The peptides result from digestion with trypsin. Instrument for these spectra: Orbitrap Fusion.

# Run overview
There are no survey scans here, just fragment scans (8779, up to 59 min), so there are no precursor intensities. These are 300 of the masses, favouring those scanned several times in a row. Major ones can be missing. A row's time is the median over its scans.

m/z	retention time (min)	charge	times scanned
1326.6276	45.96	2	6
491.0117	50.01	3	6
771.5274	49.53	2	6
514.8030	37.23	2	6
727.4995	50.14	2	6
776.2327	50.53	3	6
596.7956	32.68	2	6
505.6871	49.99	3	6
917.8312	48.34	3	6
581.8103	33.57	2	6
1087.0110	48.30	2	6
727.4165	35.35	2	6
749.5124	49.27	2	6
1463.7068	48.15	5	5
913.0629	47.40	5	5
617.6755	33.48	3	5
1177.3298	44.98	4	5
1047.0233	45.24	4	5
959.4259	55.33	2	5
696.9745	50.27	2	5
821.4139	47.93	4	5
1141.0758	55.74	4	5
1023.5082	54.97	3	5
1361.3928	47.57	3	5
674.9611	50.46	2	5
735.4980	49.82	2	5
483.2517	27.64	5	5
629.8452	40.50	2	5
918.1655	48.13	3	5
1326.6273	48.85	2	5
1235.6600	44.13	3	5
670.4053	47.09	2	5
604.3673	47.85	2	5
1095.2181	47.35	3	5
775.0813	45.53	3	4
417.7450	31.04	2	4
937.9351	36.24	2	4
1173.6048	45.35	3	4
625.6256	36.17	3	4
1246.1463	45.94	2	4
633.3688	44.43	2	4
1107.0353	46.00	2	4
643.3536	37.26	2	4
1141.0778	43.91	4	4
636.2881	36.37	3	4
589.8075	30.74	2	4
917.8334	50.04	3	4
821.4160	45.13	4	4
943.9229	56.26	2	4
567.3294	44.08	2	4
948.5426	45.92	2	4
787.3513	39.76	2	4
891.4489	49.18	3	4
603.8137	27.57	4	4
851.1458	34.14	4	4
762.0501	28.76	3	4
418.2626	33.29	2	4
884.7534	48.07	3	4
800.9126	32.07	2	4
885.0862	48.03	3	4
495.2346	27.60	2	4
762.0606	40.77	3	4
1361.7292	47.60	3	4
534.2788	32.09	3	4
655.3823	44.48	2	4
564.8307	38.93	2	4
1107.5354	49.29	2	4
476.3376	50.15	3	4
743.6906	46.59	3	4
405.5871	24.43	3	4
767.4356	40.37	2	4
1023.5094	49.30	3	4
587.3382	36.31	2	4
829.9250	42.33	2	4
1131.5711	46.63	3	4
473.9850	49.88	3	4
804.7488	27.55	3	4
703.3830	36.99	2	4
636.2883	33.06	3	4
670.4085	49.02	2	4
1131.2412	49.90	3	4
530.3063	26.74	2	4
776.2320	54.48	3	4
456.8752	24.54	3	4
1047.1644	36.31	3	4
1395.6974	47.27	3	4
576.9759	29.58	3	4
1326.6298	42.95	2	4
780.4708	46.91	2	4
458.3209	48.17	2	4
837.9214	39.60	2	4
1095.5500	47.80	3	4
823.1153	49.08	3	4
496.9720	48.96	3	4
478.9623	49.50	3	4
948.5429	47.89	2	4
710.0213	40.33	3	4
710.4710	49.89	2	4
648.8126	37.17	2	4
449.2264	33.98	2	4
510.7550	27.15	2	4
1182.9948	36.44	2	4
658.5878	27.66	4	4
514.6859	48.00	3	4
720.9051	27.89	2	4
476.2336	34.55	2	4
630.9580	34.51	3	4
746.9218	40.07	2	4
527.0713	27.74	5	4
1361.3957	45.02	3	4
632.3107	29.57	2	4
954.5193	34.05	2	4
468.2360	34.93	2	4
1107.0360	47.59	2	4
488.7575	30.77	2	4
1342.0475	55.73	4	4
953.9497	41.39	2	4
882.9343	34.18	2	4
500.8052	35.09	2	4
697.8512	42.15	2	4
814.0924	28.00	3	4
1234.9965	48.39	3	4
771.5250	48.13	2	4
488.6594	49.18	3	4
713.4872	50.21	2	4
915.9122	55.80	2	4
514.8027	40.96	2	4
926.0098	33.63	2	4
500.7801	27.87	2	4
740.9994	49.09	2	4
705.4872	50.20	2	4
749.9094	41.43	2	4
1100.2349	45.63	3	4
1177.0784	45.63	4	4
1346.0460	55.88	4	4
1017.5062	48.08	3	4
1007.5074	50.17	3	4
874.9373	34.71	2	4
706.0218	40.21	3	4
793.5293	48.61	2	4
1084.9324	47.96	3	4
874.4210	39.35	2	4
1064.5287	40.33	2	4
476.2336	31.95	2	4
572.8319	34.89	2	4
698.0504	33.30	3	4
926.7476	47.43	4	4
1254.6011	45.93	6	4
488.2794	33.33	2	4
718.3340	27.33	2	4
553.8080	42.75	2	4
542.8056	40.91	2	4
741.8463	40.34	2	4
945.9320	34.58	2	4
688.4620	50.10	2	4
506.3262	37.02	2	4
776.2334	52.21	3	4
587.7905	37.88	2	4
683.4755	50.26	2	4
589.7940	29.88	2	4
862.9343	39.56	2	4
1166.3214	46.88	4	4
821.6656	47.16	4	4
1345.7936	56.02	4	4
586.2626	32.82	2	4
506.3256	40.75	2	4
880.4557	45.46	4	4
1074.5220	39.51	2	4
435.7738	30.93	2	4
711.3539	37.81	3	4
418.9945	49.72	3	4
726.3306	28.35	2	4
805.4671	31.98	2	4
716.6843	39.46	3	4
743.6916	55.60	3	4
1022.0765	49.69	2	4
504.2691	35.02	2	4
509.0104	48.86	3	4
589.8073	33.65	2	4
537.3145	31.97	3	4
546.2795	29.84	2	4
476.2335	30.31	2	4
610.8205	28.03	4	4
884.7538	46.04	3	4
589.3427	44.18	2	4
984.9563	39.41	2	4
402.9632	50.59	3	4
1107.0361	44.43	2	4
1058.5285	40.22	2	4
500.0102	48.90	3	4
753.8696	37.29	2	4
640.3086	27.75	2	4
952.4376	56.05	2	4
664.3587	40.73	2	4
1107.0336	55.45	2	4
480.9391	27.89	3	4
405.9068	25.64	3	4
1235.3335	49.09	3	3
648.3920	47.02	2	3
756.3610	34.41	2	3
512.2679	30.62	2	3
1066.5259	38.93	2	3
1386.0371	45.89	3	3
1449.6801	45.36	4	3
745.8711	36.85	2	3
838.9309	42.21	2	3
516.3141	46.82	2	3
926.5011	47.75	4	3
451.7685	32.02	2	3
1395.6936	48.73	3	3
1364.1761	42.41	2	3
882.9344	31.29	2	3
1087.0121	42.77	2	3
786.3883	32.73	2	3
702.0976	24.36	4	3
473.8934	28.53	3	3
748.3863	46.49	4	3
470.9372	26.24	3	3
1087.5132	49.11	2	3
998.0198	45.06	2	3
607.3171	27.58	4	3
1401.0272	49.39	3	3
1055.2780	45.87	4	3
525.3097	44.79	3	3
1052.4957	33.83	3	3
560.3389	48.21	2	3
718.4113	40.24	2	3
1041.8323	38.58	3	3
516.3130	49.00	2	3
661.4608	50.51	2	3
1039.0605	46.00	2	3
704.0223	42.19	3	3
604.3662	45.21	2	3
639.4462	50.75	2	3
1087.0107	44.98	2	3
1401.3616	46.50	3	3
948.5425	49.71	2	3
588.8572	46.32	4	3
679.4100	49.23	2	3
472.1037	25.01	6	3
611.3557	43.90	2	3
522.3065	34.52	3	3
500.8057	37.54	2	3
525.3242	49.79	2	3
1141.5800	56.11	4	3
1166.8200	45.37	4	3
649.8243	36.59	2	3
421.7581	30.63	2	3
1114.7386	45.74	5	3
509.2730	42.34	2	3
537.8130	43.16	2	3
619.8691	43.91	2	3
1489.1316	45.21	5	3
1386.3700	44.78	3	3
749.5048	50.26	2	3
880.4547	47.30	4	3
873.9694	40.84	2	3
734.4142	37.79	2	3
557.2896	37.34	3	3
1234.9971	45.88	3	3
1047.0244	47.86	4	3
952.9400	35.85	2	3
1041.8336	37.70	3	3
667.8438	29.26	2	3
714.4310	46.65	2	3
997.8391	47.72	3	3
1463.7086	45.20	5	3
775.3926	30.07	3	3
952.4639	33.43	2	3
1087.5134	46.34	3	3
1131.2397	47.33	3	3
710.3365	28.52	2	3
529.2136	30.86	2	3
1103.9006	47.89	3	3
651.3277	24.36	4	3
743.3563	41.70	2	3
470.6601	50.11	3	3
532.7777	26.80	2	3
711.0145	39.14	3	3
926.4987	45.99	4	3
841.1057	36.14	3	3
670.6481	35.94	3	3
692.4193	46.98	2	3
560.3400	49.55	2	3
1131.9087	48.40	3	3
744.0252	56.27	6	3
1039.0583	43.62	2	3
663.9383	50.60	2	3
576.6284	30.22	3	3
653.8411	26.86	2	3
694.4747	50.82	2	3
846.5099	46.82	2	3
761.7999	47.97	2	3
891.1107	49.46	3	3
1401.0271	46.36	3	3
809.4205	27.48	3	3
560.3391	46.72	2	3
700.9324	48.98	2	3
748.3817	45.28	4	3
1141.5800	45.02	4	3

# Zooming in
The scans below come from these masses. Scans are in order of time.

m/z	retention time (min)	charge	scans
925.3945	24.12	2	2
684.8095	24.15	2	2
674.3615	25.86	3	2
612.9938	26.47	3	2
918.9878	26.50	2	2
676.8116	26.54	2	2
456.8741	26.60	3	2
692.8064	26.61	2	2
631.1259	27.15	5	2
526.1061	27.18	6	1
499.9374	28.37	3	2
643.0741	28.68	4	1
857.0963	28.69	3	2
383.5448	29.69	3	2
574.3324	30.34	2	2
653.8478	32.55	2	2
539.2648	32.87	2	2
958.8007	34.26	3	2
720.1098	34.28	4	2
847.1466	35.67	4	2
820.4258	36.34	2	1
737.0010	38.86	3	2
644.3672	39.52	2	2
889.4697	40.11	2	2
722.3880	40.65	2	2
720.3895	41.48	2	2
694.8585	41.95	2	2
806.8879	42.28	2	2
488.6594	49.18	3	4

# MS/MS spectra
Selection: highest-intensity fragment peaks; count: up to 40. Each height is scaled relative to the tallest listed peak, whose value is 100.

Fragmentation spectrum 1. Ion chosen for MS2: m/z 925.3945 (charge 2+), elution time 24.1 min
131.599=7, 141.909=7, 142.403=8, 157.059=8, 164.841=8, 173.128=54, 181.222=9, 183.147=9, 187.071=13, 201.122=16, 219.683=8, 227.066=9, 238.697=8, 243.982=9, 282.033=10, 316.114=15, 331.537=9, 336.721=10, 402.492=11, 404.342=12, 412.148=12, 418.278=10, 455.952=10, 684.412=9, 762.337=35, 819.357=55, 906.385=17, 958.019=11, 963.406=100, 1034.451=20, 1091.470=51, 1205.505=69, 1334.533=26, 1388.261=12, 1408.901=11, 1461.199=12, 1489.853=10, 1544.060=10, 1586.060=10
Assignment: TVGEEEGGGAGSGGGSEEGAR
Conf.: very likely
Runners-up: none in contention
Fragment annotation: y(8) 762.337, y(9) +G 819.357, y(10) +S 906.385, y(11) +G 963.406, y(12) +A 1034.451, y(13) +G 1091.470, y(15) +GG 1205.505, y(16) +E 1334.533, b(2) +TV 201.122, a(2) 173.128, internal GE 187.071, internal GEE 316.114

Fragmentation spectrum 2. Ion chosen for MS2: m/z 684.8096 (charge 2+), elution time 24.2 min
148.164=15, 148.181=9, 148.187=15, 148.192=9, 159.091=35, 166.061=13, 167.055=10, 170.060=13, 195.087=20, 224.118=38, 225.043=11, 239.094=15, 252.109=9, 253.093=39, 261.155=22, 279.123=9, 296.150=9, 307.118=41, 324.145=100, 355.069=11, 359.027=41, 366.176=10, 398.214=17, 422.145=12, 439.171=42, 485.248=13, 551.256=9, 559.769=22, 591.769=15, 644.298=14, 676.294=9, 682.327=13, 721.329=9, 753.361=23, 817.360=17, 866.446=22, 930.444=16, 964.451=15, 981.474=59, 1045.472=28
Assignment: WHDIANM[+15.9949]SHNK
Conf.: near certain
Runners-up: none in contention
Fragment annotation: y(2) +NK 261.155, y(3) +H 398.214, y(4) +S 485.248, y(7) +ANM[+15.9949] 817.360, y(8) +I 930.444, y(9) +D 1045.472, y(10)(2+) +H 591.769, b(2) +WH 324.145, b(3) +D 439.171, y(6)-CH4SO 682.327, y(7)-CH4SO 753.361, y(8)-CH4SO 866.446, y(9)-CH4SO 981.474, y(10)-CH4SO(2+) 559.769, a(2) 296.150, precursor-NH3(2+) 676.294, internal HDI 366.176, immonium W 159.091

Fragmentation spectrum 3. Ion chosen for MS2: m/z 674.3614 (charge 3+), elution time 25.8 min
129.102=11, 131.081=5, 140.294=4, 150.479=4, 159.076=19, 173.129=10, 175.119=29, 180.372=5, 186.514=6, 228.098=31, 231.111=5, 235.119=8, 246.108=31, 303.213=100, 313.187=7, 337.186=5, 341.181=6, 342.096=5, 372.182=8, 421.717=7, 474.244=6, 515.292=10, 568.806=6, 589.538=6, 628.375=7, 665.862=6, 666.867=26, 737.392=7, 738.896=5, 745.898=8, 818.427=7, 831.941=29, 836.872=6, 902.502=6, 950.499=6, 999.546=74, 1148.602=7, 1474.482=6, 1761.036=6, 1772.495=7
Assignment: TGSITAGTPVHPHHLPDKR
Conf.: near certain
Runners-up: none in contention
Fragment annotation: y(1) +R 175.119, y(2) +K 303.213, y(4) +PD 515.292, y(5) +L 628.375, y(7) +HH 902.502, y(8) +P 999.546, y(9)(2+) +H 568.806, y(11)(2+) +PV 666.867, y(13)(2+) +GT 745.898, y(15)(2+) +TA 831.941, b(2) +TG 159.076, b(3) +S 246.108, y(13)-NH3(2+) 737.392, b(3)-H2O 228.098, b(4)-H2O 341.181, a(2) 131.081, internal HP 235.119

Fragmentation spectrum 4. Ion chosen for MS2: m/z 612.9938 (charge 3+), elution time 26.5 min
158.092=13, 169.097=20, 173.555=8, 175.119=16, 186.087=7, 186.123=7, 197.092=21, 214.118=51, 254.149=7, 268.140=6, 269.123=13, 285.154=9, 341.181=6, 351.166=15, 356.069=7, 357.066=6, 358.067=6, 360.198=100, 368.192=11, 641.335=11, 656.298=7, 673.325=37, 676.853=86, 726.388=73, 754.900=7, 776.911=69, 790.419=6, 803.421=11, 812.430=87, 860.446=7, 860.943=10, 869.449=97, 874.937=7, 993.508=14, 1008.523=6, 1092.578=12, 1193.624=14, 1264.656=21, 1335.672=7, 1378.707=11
Assignment: VNATVAQQRPVPTDQGR
Conf.: near certain
Runners-up: none in contention
Fragment annotation: y(1) +R 175.119, y(3) +QG 360.198, y(6) +PTD 673.325, y(8) +PV 869.449, y(11)(2+) +QQR 641.335, y(12)(2+) +A 676.853, y(13)(2+) +V 726.388, y(14)(2+) +T 776.911, b(2) +VN 214.118, b(3) +A 285.154, b(8) 812.430, b(15)(2+) 803.421, y(1)-NH3 158.092, y(6)-NH3 656.298, y(9)-NH3 1008.523, y(12)-NH3 1335.672, y(16)-H2O(2+) 860.446, y(16)-NH3(2+) 860.943, b(2)-NH3 197.092, b(4)-H2O 368.192, a(2) 186.123, internal NA 186.087

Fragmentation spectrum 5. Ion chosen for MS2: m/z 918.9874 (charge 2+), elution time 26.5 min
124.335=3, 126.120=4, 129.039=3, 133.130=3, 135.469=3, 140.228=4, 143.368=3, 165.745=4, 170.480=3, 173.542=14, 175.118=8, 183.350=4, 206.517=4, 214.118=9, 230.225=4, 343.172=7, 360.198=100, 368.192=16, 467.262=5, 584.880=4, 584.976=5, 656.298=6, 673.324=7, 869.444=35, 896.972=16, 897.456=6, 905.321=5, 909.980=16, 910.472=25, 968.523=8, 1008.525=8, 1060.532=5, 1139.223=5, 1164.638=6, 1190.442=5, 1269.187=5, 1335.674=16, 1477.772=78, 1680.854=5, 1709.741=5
Same neutral mass as scan 4, at another charge and at about the same time. Recurring here: that scan's b(2), y(1), y(3), y(6) and y(8).
Assignment: VNATVAQQRPVPTDQGR
Conf.: very likely
Runners-up: none in contention
Fragment annotation: y(1) +R 175.118, y(3) +QG 360.198, y(6) +PTD 673.324, y(8) +PV 869.444, b(2) +VN 214.118, b(9) 968.523, b(11) +PV 1164.638, b(14) +PTD 1477.772, y(3)-NH3 343.172, y(6)-NH3 656.298, y(9)-NH3 1008.525, y(12)-NH3 1335.674, b(4)-H2O 368.192, b(5)-H2O 467.262, precursor-H2O(2+) 909.980, precursor-NH3(2+) 910.472

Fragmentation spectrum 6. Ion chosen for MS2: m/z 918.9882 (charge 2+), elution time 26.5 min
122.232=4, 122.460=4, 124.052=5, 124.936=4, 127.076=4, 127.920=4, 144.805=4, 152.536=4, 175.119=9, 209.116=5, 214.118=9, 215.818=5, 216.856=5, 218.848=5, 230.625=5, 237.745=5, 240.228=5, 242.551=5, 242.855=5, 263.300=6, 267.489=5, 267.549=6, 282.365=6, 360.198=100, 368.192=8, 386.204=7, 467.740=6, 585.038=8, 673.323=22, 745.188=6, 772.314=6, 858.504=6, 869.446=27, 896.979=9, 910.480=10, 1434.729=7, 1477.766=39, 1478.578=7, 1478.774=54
Same precursor as scan 5 and at about the same time. Shared peaks include that scan's b(2), b(14), y(1), y(3), y(6) and y(8).
Assignment: VNATVAQQRPVPTDQGR
Conf.: very likely
Runners-up: none in contention
Fragment annotation: y(1) +R 175.119, y(3) +QG 360.198, y(6) +PTD 673.323, y(8) +PV 869.446, b(2) +VN 214.118, b(4) +AT 386.204, b(14) 1477.766, y(13)-NH3 1434.729, b(4)-H2O 368.192, precursor-NH3(2+) 910.480, b(14) iso1 1478.774

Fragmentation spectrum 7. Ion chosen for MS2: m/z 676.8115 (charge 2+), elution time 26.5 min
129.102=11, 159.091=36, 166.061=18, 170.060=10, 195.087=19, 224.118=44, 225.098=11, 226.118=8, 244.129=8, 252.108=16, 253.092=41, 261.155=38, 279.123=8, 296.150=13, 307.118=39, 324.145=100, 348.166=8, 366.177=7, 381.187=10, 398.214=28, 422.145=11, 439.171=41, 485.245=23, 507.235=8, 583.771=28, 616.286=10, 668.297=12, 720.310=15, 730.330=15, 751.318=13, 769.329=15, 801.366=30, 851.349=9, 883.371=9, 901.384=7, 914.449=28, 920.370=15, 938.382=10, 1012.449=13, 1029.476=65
Relative to scan 2, the neutral mass is about 16.00 Da lighter. Recurring here: scan 2's b(2), b(3), y(2), y(3) and y(4). Shifted by that mass, divided by the ion's charge: scan 2's y(7) to 801.366, y(8) to 914.449, y(9) to 1029.476, y(10)(2+) to 583.771.
Assignment: WHDIANMSHNK
Conf.: near certain
Runners-up: none in contention
Fragment annotation: y(2) +NK 261.155, y(3) +H 398.214, y(4) +S 485.245, y(5) +M 616.286, y(6) +N 730.330, y(7) +A 801.366, y(8) +I 914.449, y(9) +D 1029.476, y(10)(2+) +H 583.771, b(2) +WH 324.145, b(3) +D 439.171, y(1)-H2O 129.102, y(2)-NH3 244.129, y(3)-NH3 381.187, y(9)-NH3 1012.449, b(6)-NH3 720.310, b(7)-NH3 851.349, b(8)-NH3 938.382, a(2) 296.150, precursor-NH3(2+) 668.297, internal SH 225.098, internal HN 252.108, internal HD 253.092, internal HDI 366.177, immonium W 159.091

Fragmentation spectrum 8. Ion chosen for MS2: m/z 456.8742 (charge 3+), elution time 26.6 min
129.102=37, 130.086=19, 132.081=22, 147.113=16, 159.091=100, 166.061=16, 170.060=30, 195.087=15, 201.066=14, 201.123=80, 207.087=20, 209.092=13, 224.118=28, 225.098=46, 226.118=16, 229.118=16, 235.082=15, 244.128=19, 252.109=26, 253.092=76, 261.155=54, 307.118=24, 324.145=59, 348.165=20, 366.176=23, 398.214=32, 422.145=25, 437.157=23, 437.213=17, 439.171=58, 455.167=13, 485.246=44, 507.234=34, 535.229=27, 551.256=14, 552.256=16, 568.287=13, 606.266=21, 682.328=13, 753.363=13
Same neutral mass as scan 2, in a different charge state, but 2 min later. The peaks in common include scan 2's b(2), b(3), y(2), y(3) and y(4).
Assignment: WHDIANM[+15.9949]SHNK
Conf.: near certain
Runners-up: none in contention
Fragment annotation: y(1) +K 147.113, y(2) +N 261.155, y(3) +H 398.214, y(4) +S 485.246, b(2) +WH 324.145, b(3) +D 439.171, b(4) +I 552.256, y(1)-H2O 129.102, y(1)-NH3 130.086, y(2)-NH3 244.128, y(5)-CH4SO 568.287, y(6)-CH4SO 682.328, y(7)-CH4SO 753.363, internal HDI 366.176, internal HDIA 437.213, immonium W 159.091

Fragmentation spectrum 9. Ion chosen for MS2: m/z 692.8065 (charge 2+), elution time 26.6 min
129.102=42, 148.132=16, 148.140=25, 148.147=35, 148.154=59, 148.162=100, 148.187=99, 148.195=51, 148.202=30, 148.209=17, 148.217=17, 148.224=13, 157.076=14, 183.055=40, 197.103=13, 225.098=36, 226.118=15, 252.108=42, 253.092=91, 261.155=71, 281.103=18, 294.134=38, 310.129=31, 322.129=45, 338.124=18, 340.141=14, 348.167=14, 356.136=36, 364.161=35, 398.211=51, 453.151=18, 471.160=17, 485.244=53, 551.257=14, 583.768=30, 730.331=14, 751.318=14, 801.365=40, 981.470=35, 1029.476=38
Relative to scan 7, this peptide measures about 31.99 Da heavier. Shared peaks include that scan's y(2), y(3), y(4), y(6), y(7), y(9) and y(10)(2+). Shifted by that mass: that scan's b(2) to 356.136, b(3) to 471.160.
Assignment: W[+31.9898]HDIANMSHNK
Conf.: very likely
Runners-up: none in contention
Fragment annotation: y(2) +NK 261.155, y(3) +H 398.211, y(4) +S 485.244, y(6) +NM 730.331, y(7) +A 801.365, y(9) +DI 1029.476, y(10)(2+) +H 583.768, b(2) +W[+31.9898]H 356.136, b(3) +D 471.160, y(1)-H2O 129.102, b(2)-H2O 338.124, b(3)-H2O 453.151, b(6)-H2O 751.318

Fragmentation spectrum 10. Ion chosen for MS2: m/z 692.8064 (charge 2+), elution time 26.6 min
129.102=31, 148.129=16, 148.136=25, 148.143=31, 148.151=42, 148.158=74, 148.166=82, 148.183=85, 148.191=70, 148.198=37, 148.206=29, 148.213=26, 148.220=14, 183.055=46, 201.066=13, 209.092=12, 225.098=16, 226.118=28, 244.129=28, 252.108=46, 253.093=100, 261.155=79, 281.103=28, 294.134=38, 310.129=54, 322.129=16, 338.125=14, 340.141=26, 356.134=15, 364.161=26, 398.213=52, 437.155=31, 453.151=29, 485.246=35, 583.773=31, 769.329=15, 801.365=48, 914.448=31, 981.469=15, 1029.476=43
Same precursor as scan 9 and at about the same time. Recurring here: that scan's b(2), y(2), y(3), y(4), y(7), y(9) and y(10)(2+).
Assignment: W[+31.9898]HDIANMSHNK
Conf.: very likely
Runners-up: none in contention
Fragment annotation: y(2) +NK 261.155, y(3) +H 398.213, y(4) +S 485.246, y(7) +ANM 801.365, y(8) +I 914.448, y(9) +D 1029.476, y(10)(2+) +H 583.773, b(2) +W[+31.9898]H 356.134, b(6) 769.329, y(1)-H2O 129.102, y(2)-NH3 244.129, b(2)-H2O 338.125, b(3)-H2O 453.151

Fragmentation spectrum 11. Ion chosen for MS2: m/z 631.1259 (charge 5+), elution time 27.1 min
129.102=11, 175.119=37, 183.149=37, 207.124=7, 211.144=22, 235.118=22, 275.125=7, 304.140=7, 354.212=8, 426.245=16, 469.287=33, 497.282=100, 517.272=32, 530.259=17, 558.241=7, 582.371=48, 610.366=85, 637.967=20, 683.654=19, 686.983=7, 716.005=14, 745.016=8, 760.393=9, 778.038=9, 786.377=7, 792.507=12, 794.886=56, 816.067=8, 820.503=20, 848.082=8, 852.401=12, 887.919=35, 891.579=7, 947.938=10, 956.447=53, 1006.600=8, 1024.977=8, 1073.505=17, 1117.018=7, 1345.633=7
Assignment: RPTAAIPIVSPHHADSRPANSSEKDNIDR
Conf.: near certain
Runners-up: none in contention
Fragment annotation: y(1) +R 175.119, y(4) +NID 517.272, y(6) +KD 760.393, y(12) 1345.633, y(14)(2+) +SR 794.886, y(14)(3+) 530.259, y(15)(2+) +D 852.401, y(16)(2+) +A 887.919, y(17)(2+) +H 956.447, y(17)(3+) 637.967, y(18)(2+) +H 1024.977, y(18)(3+) 683.654, y(19)(2+) +P 1073.505, y(19)(3+) 716.005, y(20)(2+) +S 1117.018, y(20)(3+) 745.016, y(21)(3+) +V 778.038, y(23)(3+) +PI 848.082, b(4) 426.245, b(5) +A 497.282, b(6) +I 610.366, b(7)(2+) +P 354.212, b(8) +I 820.503, b(10) +VS 1006.600, y(14)-NH3(2+) 786.377, y(17)-NH3(2+) 947.938, a(5) 469.287, a(6) 582.371, a(8) 792.507, internal IP-CO 183.149, internal PH-CO 207.124, internal IP 211.144, internal PH 235.118, internal HH 275.125, internal PHHAD 558.241

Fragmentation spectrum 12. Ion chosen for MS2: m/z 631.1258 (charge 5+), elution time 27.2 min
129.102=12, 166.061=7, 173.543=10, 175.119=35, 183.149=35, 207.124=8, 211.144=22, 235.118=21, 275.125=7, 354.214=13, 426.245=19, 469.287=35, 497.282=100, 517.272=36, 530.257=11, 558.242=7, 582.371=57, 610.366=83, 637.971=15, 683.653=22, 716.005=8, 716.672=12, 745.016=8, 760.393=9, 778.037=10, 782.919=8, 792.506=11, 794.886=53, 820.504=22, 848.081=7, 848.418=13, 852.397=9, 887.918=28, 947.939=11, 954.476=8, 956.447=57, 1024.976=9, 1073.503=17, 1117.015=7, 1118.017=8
Same precursor as scan 11 and at about the same time. Shared peaks include scan 11's y(18)(2+), y(18)(3+), y(19)(2+), y(19)(3+), y(20)(2+), y(20)(3+), y(21)(3+) and y(23)(3+).
Assignment: RPTAAIPIVSPHHADSRPANSSEKDNIDR
Conf.: near certain
Runners-up: none in contention
Fragment annotation: y(1) +R 175.119, y(4) +NID 517.272, y(6) +KD 760.393, y(14)(2+) 794.886, y(14)(3+) 530.257, y(15)(2+) +D 852.397, y(16)(2+) +A 887.918, y(17)(2+) +H 956.447, y(17)(3+) 637.971, y(18)(2+) +H 1024.976, y(18)(3+) 683.653, y(19)(2+) +P 1073.503, y(19)(3+) 716.005, y(20)(2+) +S 1117.015, y(20)(3+) 745.016, y(21)(3+) +V 778.037, y(23)(3+) +PI 848.081, b(4) 426.245, b(5) +A 497.282, b(6) +I 610.366, b(7)(2+) +P 354.214, b(8) +I 820.504, y(17)-NH3(2+) 947.939, a(5) 469.287, a(6) 582.371, a(8) 792.506, internal IP-CO 183.149, internal PH-CO 207.124, internal IP 211.144, internal PH 235.118, internal HH 275.125, internal PHHAD 558.242, y(23)(3+) iso1 848.418

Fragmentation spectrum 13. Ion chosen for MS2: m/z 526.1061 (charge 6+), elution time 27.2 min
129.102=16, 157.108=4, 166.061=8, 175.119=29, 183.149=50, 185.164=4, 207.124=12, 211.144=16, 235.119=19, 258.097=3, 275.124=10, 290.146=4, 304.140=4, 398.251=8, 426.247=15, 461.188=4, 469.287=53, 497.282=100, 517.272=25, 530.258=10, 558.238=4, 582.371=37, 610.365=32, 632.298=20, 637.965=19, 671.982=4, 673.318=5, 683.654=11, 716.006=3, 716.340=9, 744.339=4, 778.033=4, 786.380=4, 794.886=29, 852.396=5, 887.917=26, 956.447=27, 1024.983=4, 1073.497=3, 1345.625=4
The same neutral mass as scan 11, in a different charge state and at about the same time. Recurring here: scan 11's y(16)(2+), y(17)(2+), y(17)(3+), y(18)(2+), y(18)(3+), y(19)(2+), y(19)(3+) and y(21)(3+).
Assignment: RPTAAIPIVSPHHADSRPANSSEKDNIDR
Conf.: near certain
Runners-up: none in contention
Fragment annotation: y(1) +R 175.119, y(2) +D 290.146, y(4) +NI 517.272, y(5) +D 632.298, y(12) 1345.625, y(12)(2+) 673.318, y(14)(2+) +SR 794.886, y(14)(3+) 530.258, y(15)(2+) +D 852.396, y(16)(2+) +A 887.917, y(17)(2+) +H 956.447, y(17)(3+) 637.965, y(18)(2+) +H 1024.983, y(18)(3+) 683.654, y(19)(2+) +P 1073.497, y(19)(3+) 716.006, y(21)(3+) +VS 778.033, b(4) 426.247, b(5) +A 497.282, b(6) +I 610.365, y(1)-H2O 157.108, y(14)-NH3(2+) 786.380, a(4) 398.251, a(5) 469.287, a(6) 582.371, internal IP-CO 183.149, internal PH-CO 207.124, internal IP 211.144, internal PH 235.119, internal HH 275.124, internal HHAD 461.188, internal PHHAD 558.238

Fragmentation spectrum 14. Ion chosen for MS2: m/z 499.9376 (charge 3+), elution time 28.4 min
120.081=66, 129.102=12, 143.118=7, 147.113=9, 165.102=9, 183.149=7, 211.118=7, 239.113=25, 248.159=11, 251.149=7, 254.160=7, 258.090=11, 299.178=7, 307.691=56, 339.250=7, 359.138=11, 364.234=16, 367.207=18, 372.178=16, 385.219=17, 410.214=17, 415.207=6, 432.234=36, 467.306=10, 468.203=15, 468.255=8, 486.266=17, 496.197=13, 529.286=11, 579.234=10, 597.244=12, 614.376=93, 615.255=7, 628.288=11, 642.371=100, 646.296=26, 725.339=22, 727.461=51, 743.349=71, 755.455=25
Assignment: FQRPLLPC[+57.0215]THTK
Conf.: near certain
Runners-up: none in contention
Fragment annotation: y(1) +K 147.113, y(2) +T 248.159, y(3) +H 385.219, y(4) +T 486.266, y(5) +C[+57.0215] 646.296, y(6) +P 743.349, y(6)(2+) 372.178, b(3) +FQR 432.234, b(4) +P 529.286, b(5) +L 642.371, b(6) +L 755.455, y(1)-H2O 129.102, y(3)-H2O 367.207, y(4)-H2O 468.255, y(5)-H2O 628.288, y(6)-H2O 725.339, b(3)-NH3 415.207, a(5) 614.376, a(6) 727.461, internal TH-CO 211.118, internal TH 239.113, internal RP 254.160, internal PC[+57.0215] 258.090, internal PC[+57.0215]T 359.138, internal PC[+57.0215]TH 496.197, internal PC[+57.0215]THT 597.244, immonium F 120.081

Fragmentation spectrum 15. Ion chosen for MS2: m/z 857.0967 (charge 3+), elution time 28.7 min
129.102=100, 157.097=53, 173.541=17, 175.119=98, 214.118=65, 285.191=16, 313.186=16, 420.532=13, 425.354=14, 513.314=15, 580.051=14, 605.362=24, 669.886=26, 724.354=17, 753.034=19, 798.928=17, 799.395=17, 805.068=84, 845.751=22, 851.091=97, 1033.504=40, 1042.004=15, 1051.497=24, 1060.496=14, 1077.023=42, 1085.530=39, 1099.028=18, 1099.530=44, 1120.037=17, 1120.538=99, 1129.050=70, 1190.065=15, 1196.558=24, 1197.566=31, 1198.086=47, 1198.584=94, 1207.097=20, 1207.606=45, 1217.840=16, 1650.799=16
Assignment: GVGVSSGGWGEEEERKPRPIGTER
Conf.: very likely
Runners-up: none in contention
Fragment annotation: y(1) +R 175.119, y(10)(2+) 605.362, y(11)(2+) +E 669.886, y(13)(2+) +EE 798.928, y(19)(2+) 1085.530, y(20)(2+) +S 1129.050, y(22)(2+) +GV 1207.097, y(22)(3+) 805.068, b(2) +GV 157.097, b(3) +G 214.118, b(4) +V 313.186, b(23)(2+) 1198.086, y(18)-NH3(2+) 1033.504, y(19)-NH3(2+) 1077.023, y(20)-H2O(2+) 1120.037, y(20)-NH3(2+) 1120.538, y(22)-NH3(2+) 1198.584, a(2) 129.102, a(4) 285.191, precursor-H2O(3+) 851.091, y(22)(2+) iso1 1207.606

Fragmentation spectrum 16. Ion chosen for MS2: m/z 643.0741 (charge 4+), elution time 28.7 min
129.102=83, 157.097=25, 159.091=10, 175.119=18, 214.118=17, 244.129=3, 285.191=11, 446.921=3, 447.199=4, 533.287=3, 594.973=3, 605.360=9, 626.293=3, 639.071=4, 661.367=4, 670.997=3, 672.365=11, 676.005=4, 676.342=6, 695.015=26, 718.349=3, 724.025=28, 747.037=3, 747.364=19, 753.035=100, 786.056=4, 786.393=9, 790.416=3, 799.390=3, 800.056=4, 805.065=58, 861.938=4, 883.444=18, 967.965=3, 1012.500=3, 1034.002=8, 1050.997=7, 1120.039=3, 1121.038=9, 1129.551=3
Same neutral mass as scan 15, at another charge and at about the same time. The peaks in common include scan 15's b(2), b(3), y(1), y(10)(2+) and y(22)(3+).
Assignment: GVGVSSGGWGEEEERKPRPIGTER
Conf.: very likely
Runners-up: none in contention
Fragment annotation: y(1) +R 175.119, y(6) 672.365, y(10)(2+) 605.360, y(11)(3+) +E 446.921, y(15)(3+) 594.973, y(17)(3+) +GW 676.005, y(18)(3+) +G 695.015, y(19)(3+) +S 724.025, y(20)(3+) +S 753.035, y(21)(3+) +V 786.056, y(22)(3+) +G 805.065, b(2) +GV 157.097, b(3) +G 214.118, y(11)-NH3(2+) 661.367, y(13)-NH3(2+) 790.416, y(15)-NH3(2+) 883.444, y(20)-H2O(2+) 1120.039, a(2) 129.102, internal GVS 244.129, immonium W 159.091, y(17)(3+) iso1 676.342, y(21)(3+) iso1 786.393

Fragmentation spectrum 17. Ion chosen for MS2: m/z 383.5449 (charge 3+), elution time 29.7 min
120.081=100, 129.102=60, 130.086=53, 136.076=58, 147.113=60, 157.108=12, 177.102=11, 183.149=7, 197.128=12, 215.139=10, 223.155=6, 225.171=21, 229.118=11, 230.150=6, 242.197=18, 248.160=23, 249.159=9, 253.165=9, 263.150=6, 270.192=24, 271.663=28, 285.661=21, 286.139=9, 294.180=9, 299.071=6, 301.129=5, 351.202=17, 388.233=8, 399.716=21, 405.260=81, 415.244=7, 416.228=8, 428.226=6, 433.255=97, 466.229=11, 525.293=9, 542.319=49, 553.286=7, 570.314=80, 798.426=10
Assignment: RLYHLDGFK
Conf.: near certain
Runners-up: none in contention
Fragment annotation: y(1) +K 147.113, y(2) +F 294.180, y(3) +G 351.202, y(4) +D 466.229, b(2) +RL 270.192, b(3) +Y 433.255, b(4) +H 570.314, b(4)(2+) 285.661, b(6) +LD 798.426, b(6)(2+) 399.716, b(7)(2+) +G 428.226, y(1)-H2O 129.102, y(1)-NH3 130.086, b(2)-NH3 253.165, b(3)-H2O 415.244, b(3)-NH3 416.228, b(4)-NH3 553.286, a(2) 242.197, a(3) 405.260, a(4) 542.319, internal LD 229.118, internal LDG 286.139, internal YH 301.129, immonium F 120.081, immonium Y 136.076

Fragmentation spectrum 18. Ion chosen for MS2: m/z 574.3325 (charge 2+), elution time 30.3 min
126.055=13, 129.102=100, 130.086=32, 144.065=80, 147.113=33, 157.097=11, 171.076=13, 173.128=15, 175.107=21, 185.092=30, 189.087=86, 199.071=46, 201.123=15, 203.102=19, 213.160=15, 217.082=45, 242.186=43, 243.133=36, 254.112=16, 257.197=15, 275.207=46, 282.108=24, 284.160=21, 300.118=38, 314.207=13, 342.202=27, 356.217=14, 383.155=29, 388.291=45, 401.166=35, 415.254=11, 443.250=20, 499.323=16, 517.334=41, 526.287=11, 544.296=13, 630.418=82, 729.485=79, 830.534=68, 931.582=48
Assignment: DTTTVLELKK
Conf.: near certain
Runners-up: none in contention
Fragment annotation: y(1) +K 147.113, y(2) +K 275.207, y(3) +L 388.291, y(4) +E 517.334, y(5) +L 630.418, y(6) +V 729.485, y(7) +T 830.534, y(8) +T 931.582, b(2) +DT 217.082, y(1)-H2O 129.102, y(1)-NH3 130.086, y(2)-H2O 257.197, y(4)-H2O 499.323, b(2)-H2O 199.071, b(3)-H2O 300.118, b(4)-H2O 401.166, a(2) 189.087, internal TV-CO 173.128, internal TT-CO 175.107, internal TT-H2O 185.092, internal TV 201.123, internal TT 203.102, internal VL 213.160, internal LK 242.186, internal LE 243.133, internal TVL 314.207, internal VLE 342.202, internal LEL 356.217, internal TTVL 415.254, internal TVLE 443.250

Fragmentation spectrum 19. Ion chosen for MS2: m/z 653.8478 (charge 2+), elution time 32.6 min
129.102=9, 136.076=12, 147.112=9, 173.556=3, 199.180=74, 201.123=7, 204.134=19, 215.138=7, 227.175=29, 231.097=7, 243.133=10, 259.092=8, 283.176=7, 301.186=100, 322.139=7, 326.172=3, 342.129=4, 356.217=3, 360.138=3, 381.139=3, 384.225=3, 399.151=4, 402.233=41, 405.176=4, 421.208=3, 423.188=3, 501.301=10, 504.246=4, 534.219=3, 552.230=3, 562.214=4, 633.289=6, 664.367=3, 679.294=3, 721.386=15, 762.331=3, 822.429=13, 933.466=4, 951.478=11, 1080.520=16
Assignment: LLEETGYVTPGK
Conf.: near certain
Runners-up: none in contention
Fragment annotation: y(1) +K 147.112, y(2) +G 204.134, y(3) +P 301.186, y(4) +T 402.233, y(5) +V 501.301, y(6) +Y 664.367, y(7) +G 721.386, y(8) +T 822.429, y(9) +E 951.478, y(10) +E 1080.520, b(2) +LL 227.175, b(3) +E 356.217, y(1)-H2O 129.102, y(3)-H2O 283.176, y(4)-H2O 384.225, y(9)-H2O 933.466, a(2) 199.180, internal VT 201.123, internal LE-CO 215.138, internal ET 231.097, internal LE 243.133, internal EE 259.092, internal TGY 322.139, internal EET-H2O 342.129, internal EET 360.138, internal TGYV 421.208, immonium Y 136.076

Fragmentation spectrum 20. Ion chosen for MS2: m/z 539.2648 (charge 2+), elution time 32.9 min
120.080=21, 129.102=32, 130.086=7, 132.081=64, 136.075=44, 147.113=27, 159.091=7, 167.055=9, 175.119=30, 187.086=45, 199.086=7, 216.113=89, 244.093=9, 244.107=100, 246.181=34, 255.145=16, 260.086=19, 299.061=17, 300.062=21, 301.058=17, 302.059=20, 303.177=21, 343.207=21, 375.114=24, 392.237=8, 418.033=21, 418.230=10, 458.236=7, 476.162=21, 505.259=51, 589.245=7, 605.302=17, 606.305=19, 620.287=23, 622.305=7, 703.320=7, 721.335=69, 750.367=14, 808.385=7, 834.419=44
Assignment: GWLTDSGDVK
Conf.: near certain
Runners-up: none in contention
Fragment annotation: y(1) +K 147.113, y(2) +V 246.181, y(4) +GD 418.230, y(5) +S 505.259, y(6) +D 620.287, y(7) +T 721.335, y(8) +L 834.419, b(2) +GW 244.107, b(4) +LT 458.236, y(1)-H2O 129.102, y(1)-NH3 130.086, y(7)-H2O 703.320, a(2) 216.113, internal DSG 260.086, internal DSGD 375.114, immonium W 159.091

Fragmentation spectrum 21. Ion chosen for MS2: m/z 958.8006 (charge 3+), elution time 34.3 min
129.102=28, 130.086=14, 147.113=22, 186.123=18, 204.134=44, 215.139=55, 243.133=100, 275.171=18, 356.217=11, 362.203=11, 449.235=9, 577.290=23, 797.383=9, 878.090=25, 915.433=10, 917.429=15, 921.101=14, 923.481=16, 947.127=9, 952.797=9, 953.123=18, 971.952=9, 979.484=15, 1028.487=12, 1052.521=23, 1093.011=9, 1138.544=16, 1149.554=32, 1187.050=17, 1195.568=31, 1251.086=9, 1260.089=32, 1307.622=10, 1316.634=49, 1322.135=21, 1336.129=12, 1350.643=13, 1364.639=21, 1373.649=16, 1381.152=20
Assignment: IELENGDEEERFAAVVRPQDGASSAGK
Conf.: near certain
Runners-up: none in contention
Fragment annotation: y(1) +K 147.113, y(2) +G 204.134, y(3) +A 275.171, y(4) +S 362.203, y(5) +S 449.235, y(7) +GA 577.290, y(10) +PQD 917.429, y(18)(2+) 923.481, y(20)(2+) +EE 1052.521, y(22)(2+) +GD 1138.544, y(23)(2+) +N 1195.568, y(24)(2+) +E 1260.089, y(25)(2+) +L 1316.634, y(25)(3+) 878.090, y(26)(2+) +E 1381.152, y(26)(3+) 921.101, b(2) +IE 243.133, b(3) +L 356.217, b(17)(2+) 979.484, b(20)(2+) +PQD 1149.554, b(25)(2+) 1336.129, b(26)(2+) +G 1364.639, y(1)-H2O 129.102, y(1)-NH3 130.086, y(2)-H2O 186.123, y(23)-NH3(2+) 1187.050, y(24)-H2O(2+) 1251.086, y(25)-H2O(2+) 1307.622, a(2) 215.139, precursor-H2O(3+) 952.797, precursor-NH3(3+) 953.123

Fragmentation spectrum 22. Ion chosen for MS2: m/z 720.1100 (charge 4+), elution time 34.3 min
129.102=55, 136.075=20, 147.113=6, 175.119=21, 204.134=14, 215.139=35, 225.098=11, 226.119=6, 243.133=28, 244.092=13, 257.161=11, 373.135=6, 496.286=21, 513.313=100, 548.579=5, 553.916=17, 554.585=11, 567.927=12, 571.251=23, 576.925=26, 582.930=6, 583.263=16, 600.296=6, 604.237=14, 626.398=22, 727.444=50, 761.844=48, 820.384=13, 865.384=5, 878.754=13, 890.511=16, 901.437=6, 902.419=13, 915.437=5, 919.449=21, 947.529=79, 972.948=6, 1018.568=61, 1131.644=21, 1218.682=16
Assignment: KNEEVYGVHSTYDHSLAGYTLPLQR
Conf.: near certain
Runners-up: none in contention
Fragment annotation: y(1) +R 175.119, y(4) +PLQ 513.313, y(4)(2+) 257.161, y(5) +L 626.398, y(6) +T 727.444, y(7) +Y 890.511, y(8) +G 947.529, y(9) +A 1018.568, y(10) +L 1131.644, y(11) +S 1218.682, b(5) 600.296, b(7) +YG 820.384, b(8) +V 919.449, b(13)(2+) 761.844, b(14)(3+) +H 553.916, b(15)(3+) +S 582.930, y(4)-NH3 496.286, b(2)-NH3 226.119, b(8)-H2O 901.437, b(8)-NH3 902.419, b(15)-NH3(2+) 865.384, internal TL 215.139, internal HS 225.098, internal NE 244.092, internal NEE 373.135, immonium Y 136.075

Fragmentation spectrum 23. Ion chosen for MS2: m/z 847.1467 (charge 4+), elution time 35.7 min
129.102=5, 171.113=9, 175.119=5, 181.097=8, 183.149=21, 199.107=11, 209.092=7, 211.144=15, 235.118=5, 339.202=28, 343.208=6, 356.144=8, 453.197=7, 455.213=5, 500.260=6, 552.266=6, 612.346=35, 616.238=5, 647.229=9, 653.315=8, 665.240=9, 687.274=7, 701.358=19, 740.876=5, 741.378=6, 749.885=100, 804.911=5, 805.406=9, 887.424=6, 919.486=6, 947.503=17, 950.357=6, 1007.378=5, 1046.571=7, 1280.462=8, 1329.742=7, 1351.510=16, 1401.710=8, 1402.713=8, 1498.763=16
Assignment: no confident match

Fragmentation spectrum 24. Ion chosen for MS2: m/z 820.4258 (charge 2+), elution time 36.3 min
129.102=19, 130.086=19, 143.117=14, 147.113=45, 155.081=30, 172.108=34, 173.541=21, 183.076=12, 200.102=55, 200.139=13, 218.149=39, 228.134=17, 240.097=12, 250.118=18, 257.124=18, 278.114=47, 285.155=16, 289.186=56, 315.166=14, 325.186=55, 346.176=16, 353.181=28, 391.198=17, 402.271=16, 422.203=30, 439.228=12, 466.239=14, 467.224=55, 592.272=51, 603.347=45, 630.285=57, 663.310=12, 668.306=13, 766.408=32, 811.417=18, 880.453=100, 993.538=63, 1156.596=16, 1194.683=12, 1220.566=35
Assignment: QAGLNYINYSNIAAK
Conf.: near certain
Runners-up: none in contention
Fragment annotation: y(1) +K 147.113, y(2) +A 218.149, y(3) +A 289.186, y(4) +I 402.271, y(6) +SN 603.347, y(7) +Y 766.408, y(8) +N 880.453, y(9) +I 993.538, y(10) +Y 1156.596, b(2) +QA 200.102, b(3) +G 257.124, y(1)-H2O 129.102, y(1)-NH3 130.086, y(2)-H2O 200.139, b(2)-NH3 183.076, b(3)-NH3 240.097, b(4)-NH3 353.181, b(5)-H2O 466.239, b(5)-NH3 467.224, b(6)-NH3 630.285, b(11)-H2O 1220.566, a(2) 172.108, precursor-H2O(2+) 811.417, internal LN 228.134, internal NY-CO 250.118, internal NY 278.114, internal GLN 285.155, internal SNI 315.166, internal LNY 391.198

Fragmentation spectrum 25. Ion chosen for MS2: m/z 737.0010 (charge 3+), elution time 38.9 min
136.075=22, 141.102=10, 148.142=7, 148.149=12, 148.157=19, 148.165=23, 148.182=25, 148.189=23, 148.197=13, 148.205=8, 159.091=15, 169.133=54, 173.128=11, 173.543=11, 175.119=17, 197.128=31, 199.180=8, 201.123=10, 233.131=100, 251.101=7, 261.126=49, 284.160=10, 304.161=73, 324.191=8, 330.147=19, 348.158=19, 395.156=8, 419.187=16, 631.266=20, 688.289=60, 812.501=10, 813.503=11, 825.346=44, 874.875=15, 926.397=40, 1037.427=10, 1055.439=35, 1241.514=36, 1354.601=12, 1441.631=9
Assignment: M[+15.9949]LSLGSYSLWETHGPDDER
Conf.: near certain
Runners-up: none in contention
Fragment annotation: y(1) +R 175.119, y(2) +E 304.161, y(3) +D 419.187, y(5) +PD 631.266, y(6) +G 688.289, y(7) +H 825.346, y(8) +T 926.397, y(9) +E 1055.439, y(10) +W 1241.514, y(11) +L 1354.601, y(12) +S 1441.631, y(15)(2+) +GSY 874.875, b(2) +M[+15.9949]L 261.126, b(3) +S 348.158, y(9)-H2O 1037.427, b(2)-CH4SO 197.128, b(3)-CH4SO 284.160, b(3)-H2O 330.147, a(2) 233.131, internal LS-CO 173.128, internal LS 201.123, internal SY 251.101, internal GSYS 395.156, immonium Y 136.075, immonium W 159.091

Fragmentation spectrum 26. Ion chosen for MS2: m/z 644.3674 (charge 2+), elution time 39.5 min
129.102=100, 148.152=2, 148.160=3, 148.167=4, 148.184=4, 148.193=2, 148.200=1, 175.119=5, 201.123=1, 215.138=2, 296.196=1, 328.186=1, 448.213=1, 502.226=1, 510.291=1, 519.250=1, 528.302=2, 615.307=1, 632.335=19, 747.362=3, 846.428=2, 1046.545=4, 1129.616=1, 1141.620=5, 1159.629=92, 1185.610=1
Assignment: KISLVDLAGSER
Conf.: very likely
Runners-up: none in contention
Fragment annotation: y(1) +R 175.119, y(4) +GSE 448.213, y(5) +A 519.250, y(6) +L 632.335, y(7) +D 747.362, y(8) +V 846.428, y(10) +SL 1046.545, y(11) +I 1159.629, y(5)-NH3 502.226, y(6)-NH3 615.307, y(11)-H2O 1141.620, internal IS 201.123, internal LVD 328.186

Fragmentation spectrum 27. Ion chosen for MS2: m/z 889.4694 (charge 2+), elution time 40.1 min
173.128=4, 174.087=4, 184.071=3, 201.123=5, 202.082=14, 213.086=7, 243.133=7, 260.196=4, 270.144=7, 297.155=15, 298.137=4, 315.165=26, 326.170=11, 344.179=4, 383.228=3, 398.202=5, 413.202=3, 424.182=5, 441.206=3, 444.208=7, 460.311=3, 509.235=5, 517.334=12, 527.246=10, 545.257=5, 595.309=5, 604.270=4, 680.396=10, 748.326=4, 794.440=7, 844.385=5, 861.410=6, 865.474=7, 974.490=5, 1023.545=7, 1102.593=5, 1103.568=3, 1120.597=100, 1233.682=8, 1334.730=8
Assignment: NSLETLPSAANYGSLLK
Conf.: near certain
Runners-up: none in contention
Fragment annotation: y(2) +LK 260.196, y(4) +SL 460.311, y(5) +G 517.334, y(6) +Y 680.396, y(7) +N 794.440, y(8) +A 865.474, y(10) +SA 1023.545, y(11) +P 1120.597, y(12) +L 1233.682, y(13) +T 1334.730, b(2) +NS 202.082, b(3) +L 315.165, b(4) +E 444.208, b(5) +T 545.257, y(11)-H2O 1102.593, y(11)-NH3 1103.568, b(2)-H2O 184.071, b(3)-H2O 297.155, b(3)-NH3 298.137, b(5)-H2O 527.246, a(2) 174.087, internal SL-CO 173.128, internal SL 201.123, internal LE 243.133, internal LET-H2O 326.170, internal LET 344.179, internal PSAAN 441.206, internal PSAANY 604.270

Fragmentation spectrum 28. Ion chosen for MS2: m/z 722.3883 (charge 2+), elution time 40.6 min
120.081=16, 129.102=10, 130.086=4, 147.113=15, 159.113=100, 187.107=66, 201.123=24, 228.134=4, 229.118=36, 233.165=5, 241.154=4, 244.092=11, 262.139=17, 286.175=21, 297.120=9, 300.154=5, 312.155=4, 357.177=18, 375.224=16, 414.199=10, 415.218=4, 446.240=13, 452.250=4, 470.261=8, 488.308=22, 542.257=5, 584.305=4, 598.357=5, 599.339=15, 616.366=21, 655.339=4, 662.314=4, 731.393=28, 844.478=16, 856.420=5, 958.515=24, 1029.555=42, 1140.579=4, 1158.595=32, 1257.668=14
Assignment: SVVEANLDQLLDK
Conf.: near certain
Runners-up: none in contention
Fragment annotation: y(1) +K 147.113, y(2) +D 262.139, y(3) +L 375.224, y(4) +L 488.308, y(5) +Q 616.366, y(6) +D 731.393, y(7) +L 844.478, y(8) +N 958.515, y(9) +A 1029.555, y(10) +E 1158.595, y(11) +V 1257.668, b(2) +SV 187.107, b(3) +V 286.175, b(4) +E 415.218, y(1)-H2O 129.102, y(1)-NH3 130.086, y(5)-H2O 598.357, y(5)-NH3 599.339, y(10)-H2O 1140.579, a(2) 159.113, internal VE-CO 201.123, internal NL 228.134, internal VE 229.118, internal DQ 244.092, internal VEA 300.154, internal LDQ 357.177, internal VEAN 414.199, internal LDQL 470.261

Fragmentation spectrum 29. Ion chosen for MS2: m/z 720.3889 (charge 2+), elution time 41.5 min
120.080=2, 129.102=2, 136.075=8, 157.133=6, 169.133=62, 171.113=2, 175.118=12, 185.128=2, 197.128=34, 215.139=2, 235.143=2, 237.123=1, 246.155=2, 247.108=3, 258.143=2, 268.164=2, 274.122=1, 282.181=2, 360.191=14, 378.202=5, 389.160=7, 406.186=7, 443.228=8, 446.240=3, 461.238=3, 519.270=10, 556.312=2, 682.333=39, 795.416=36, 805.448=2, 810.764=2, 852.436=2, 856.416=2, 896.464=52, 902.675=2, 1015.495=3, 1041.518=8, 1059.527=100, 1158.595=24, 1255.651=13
Assignment: LAPVYTLYLC[+57.0215]AR
Conf.: near certain
Runners-up: none in contention
Fragment annotation: y(1) +R 175.118, y(2) +A 246.155, y(3) +C[+57.0215] 406.186, y(4) +L 519.270, y(5) +Y 682.333, y(6) +L 795.416, y(7) +T 896.464, y(8) +Y 1059.527, y(9) +V 1158.595, y(10) +P 1255.651, b(2) +LA 185.128, b(3) +P 282.181, y(3)-NH3 389.160, y(8)-H2O 1041.518, a(2) 157.133, internal PV-CO 169.133, internal PV 197.128, internal TL 215.139, internal APV 268.164, internal LC[+57.0215] 274.122, internal PVY 360.191, internal YTL 378.202, internal PVYT 461.238, immonium Y 136.075

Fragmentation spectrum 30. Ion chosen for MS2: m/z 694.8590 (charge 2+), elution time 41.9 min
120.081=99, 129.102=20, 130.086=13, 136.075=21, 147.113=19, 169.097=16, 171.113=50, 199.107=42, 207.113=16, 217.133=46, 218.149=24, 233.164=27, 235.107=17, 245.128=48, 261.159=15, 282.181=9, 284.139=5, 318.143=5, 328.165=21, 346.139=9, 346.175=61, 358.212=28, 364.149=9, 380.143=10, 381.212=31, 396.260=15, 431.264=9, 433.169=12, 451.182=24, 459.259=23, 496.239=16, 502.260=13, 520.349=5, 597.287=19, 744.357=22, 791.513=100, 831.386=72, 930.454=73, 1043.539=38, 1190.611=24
Assignment: TPFLVSFTDYAK
Conf.: near certain
Runners-up: none in contention
Fragment annotation: y(1) +K 147.113, y(2) +A 218.149, y(3) +Y 381.212, y(4) +D 496.239, y(5) +T 597.287, y(6) +F 744.357, y(7) +S 831.386, y(8) +V 930.454, y(9) +L 1043.539, y(10) +F 1190.611, b(2) +TP 199.107, b(3) +F 346.175, b(4) +L 459.259, y(1)-H2O 129.102, y(1)-NH3 130.086, b(3)-H2O 328.165, a(2) 171.113, a(4) 431.264, internal SF-CO 207.113, internal PF-CO 217.133, internal FL-CO 233.164, internal SF 235.107, internal PF 245.128, internal FL 261.159, internal FTD-H2O 346.139, internal PFL 358.212, internal FTD 364.149, internal TDY 380.143, internal SFTD 451.182, immonium F 120.081, immonium Y 136.075

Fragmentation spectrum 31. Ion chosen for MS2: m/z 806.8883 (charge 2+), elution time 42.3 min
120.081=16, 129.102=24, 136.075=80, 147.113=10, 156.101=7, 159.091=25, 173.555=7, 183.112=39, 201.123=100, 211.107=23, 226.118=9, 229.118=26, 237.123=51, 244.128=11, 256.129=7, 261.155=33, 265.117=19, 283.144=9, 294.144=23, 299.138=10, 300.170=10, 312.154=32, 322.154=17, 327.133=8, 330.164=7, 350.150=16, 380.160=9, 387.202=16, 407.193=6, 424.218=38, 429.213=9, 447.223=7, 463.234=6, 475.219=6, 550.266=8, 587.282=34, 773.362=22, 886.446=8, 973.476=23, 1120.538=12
Assignment: EVTYFSLWYYNK
Conf.: near certain
Runners-up: none in contention
Fragment annotation: y(1) +K 147.113, y(2) +N 261.155, y(3) +Y 424.218, y(4) +Y 587.282, y(5) +W 773.362, y(6) +L 886.446, y(7) +S 973.476, y(8) +F 1120.538, b(2) +EV 229.118, b(3) +T 330.164, y(1)-H2O 129.102, y(2)-NH3 244.128, y(3)-NH3 407.193, b(2)-H2O 211.107, b(3)-H2O 312.154, b(4)-H2O 475.219, a(2) 201.123, internal TY-CO 237.123, internal TY 265.117, internal YY-CO 299.138, internal LW 300.170, internal WY-CO 322.154, internal YY 327.133, internal WY 350.150, internal SLW 387.202, internal LWY 463.234, internal SLWY 550.266, immonium F 120.081, immonium Y 136.075, immonium W 159.091

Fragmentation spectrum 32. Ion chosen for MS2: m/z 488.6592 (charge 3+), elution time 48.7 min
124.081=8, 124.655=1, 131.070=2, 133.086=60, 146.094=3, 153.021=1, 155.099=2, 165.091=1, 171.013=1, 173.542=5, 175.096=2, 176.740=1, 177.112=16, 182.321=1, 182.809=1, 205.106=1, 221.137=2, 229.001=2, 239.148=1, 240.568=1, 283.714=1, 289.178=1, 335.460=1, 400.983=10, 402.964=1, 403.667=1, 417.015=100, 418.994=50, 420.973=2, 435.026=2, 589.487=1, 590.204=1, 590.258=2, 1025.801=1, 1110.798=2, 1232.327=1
Assignment: unknown

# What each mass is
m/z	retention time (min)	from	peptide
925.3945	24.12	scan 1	TVGEEEGGGAGSGGGSEEGAR
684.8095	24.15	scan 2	WHDIANM[+15.9949]SHNK
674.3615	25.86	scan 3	TGSITAGTPVHPHHLPDKR
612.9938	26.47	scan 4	VNATVAQQRPVPTDQGR
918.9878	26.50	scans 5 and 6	VNATVAQQRPVPTDQGR
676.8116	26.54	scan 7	WHDIANMSHNK
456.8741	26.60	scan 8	WHDIANM[+15.9949]SHNK
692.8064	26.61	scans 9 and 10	W[+31.9898]HDIANMSHNK
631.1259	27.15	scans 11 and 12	RPTAAIPIVSPHHADSRPANSSEKDNIDR
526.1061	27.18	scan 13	RPTAAIPIVSPHHADSRPANSSEKDNIDR
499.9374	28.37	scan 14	FQRPLLPC[+57.0215]THTK
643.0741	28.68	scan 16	GVGVSSGGWGEEEERKPRPIGTER
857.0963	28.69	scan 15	GVGVSSGGWGEEEERKPRPIGTER
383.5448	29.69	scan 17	RLYHLDGFK
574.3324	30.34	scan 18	DTTTVLELKK
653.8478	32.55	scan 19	LLEETGYVTPGK
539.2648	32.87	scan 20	GWLTDSGDVK
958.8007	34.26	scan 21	IELENGDEEERFAAVVRPQDGASSAGK
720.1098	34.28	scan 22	KNEEVYGVHSTYDHSLAGYTLPLQR
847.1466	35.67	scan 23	unknown
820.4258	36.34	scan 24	QAGLNYINYSNIAAK
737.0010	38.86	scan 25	M[+15.9949]LSLGSYSLWETHGPDDER
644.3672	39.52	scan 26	KISLVDLAGSER
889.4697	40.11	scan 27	NSLETLPSAANYGSLLK
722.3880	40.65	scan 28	SVVEANLDQLLDK
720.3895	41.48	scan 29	LAPVYTLYLC[+57.0215]AR
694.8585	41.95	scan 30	TPFLVSFTDYAK
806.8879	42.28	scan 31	EVTYFSLWYYNK
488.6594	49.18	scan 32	unknown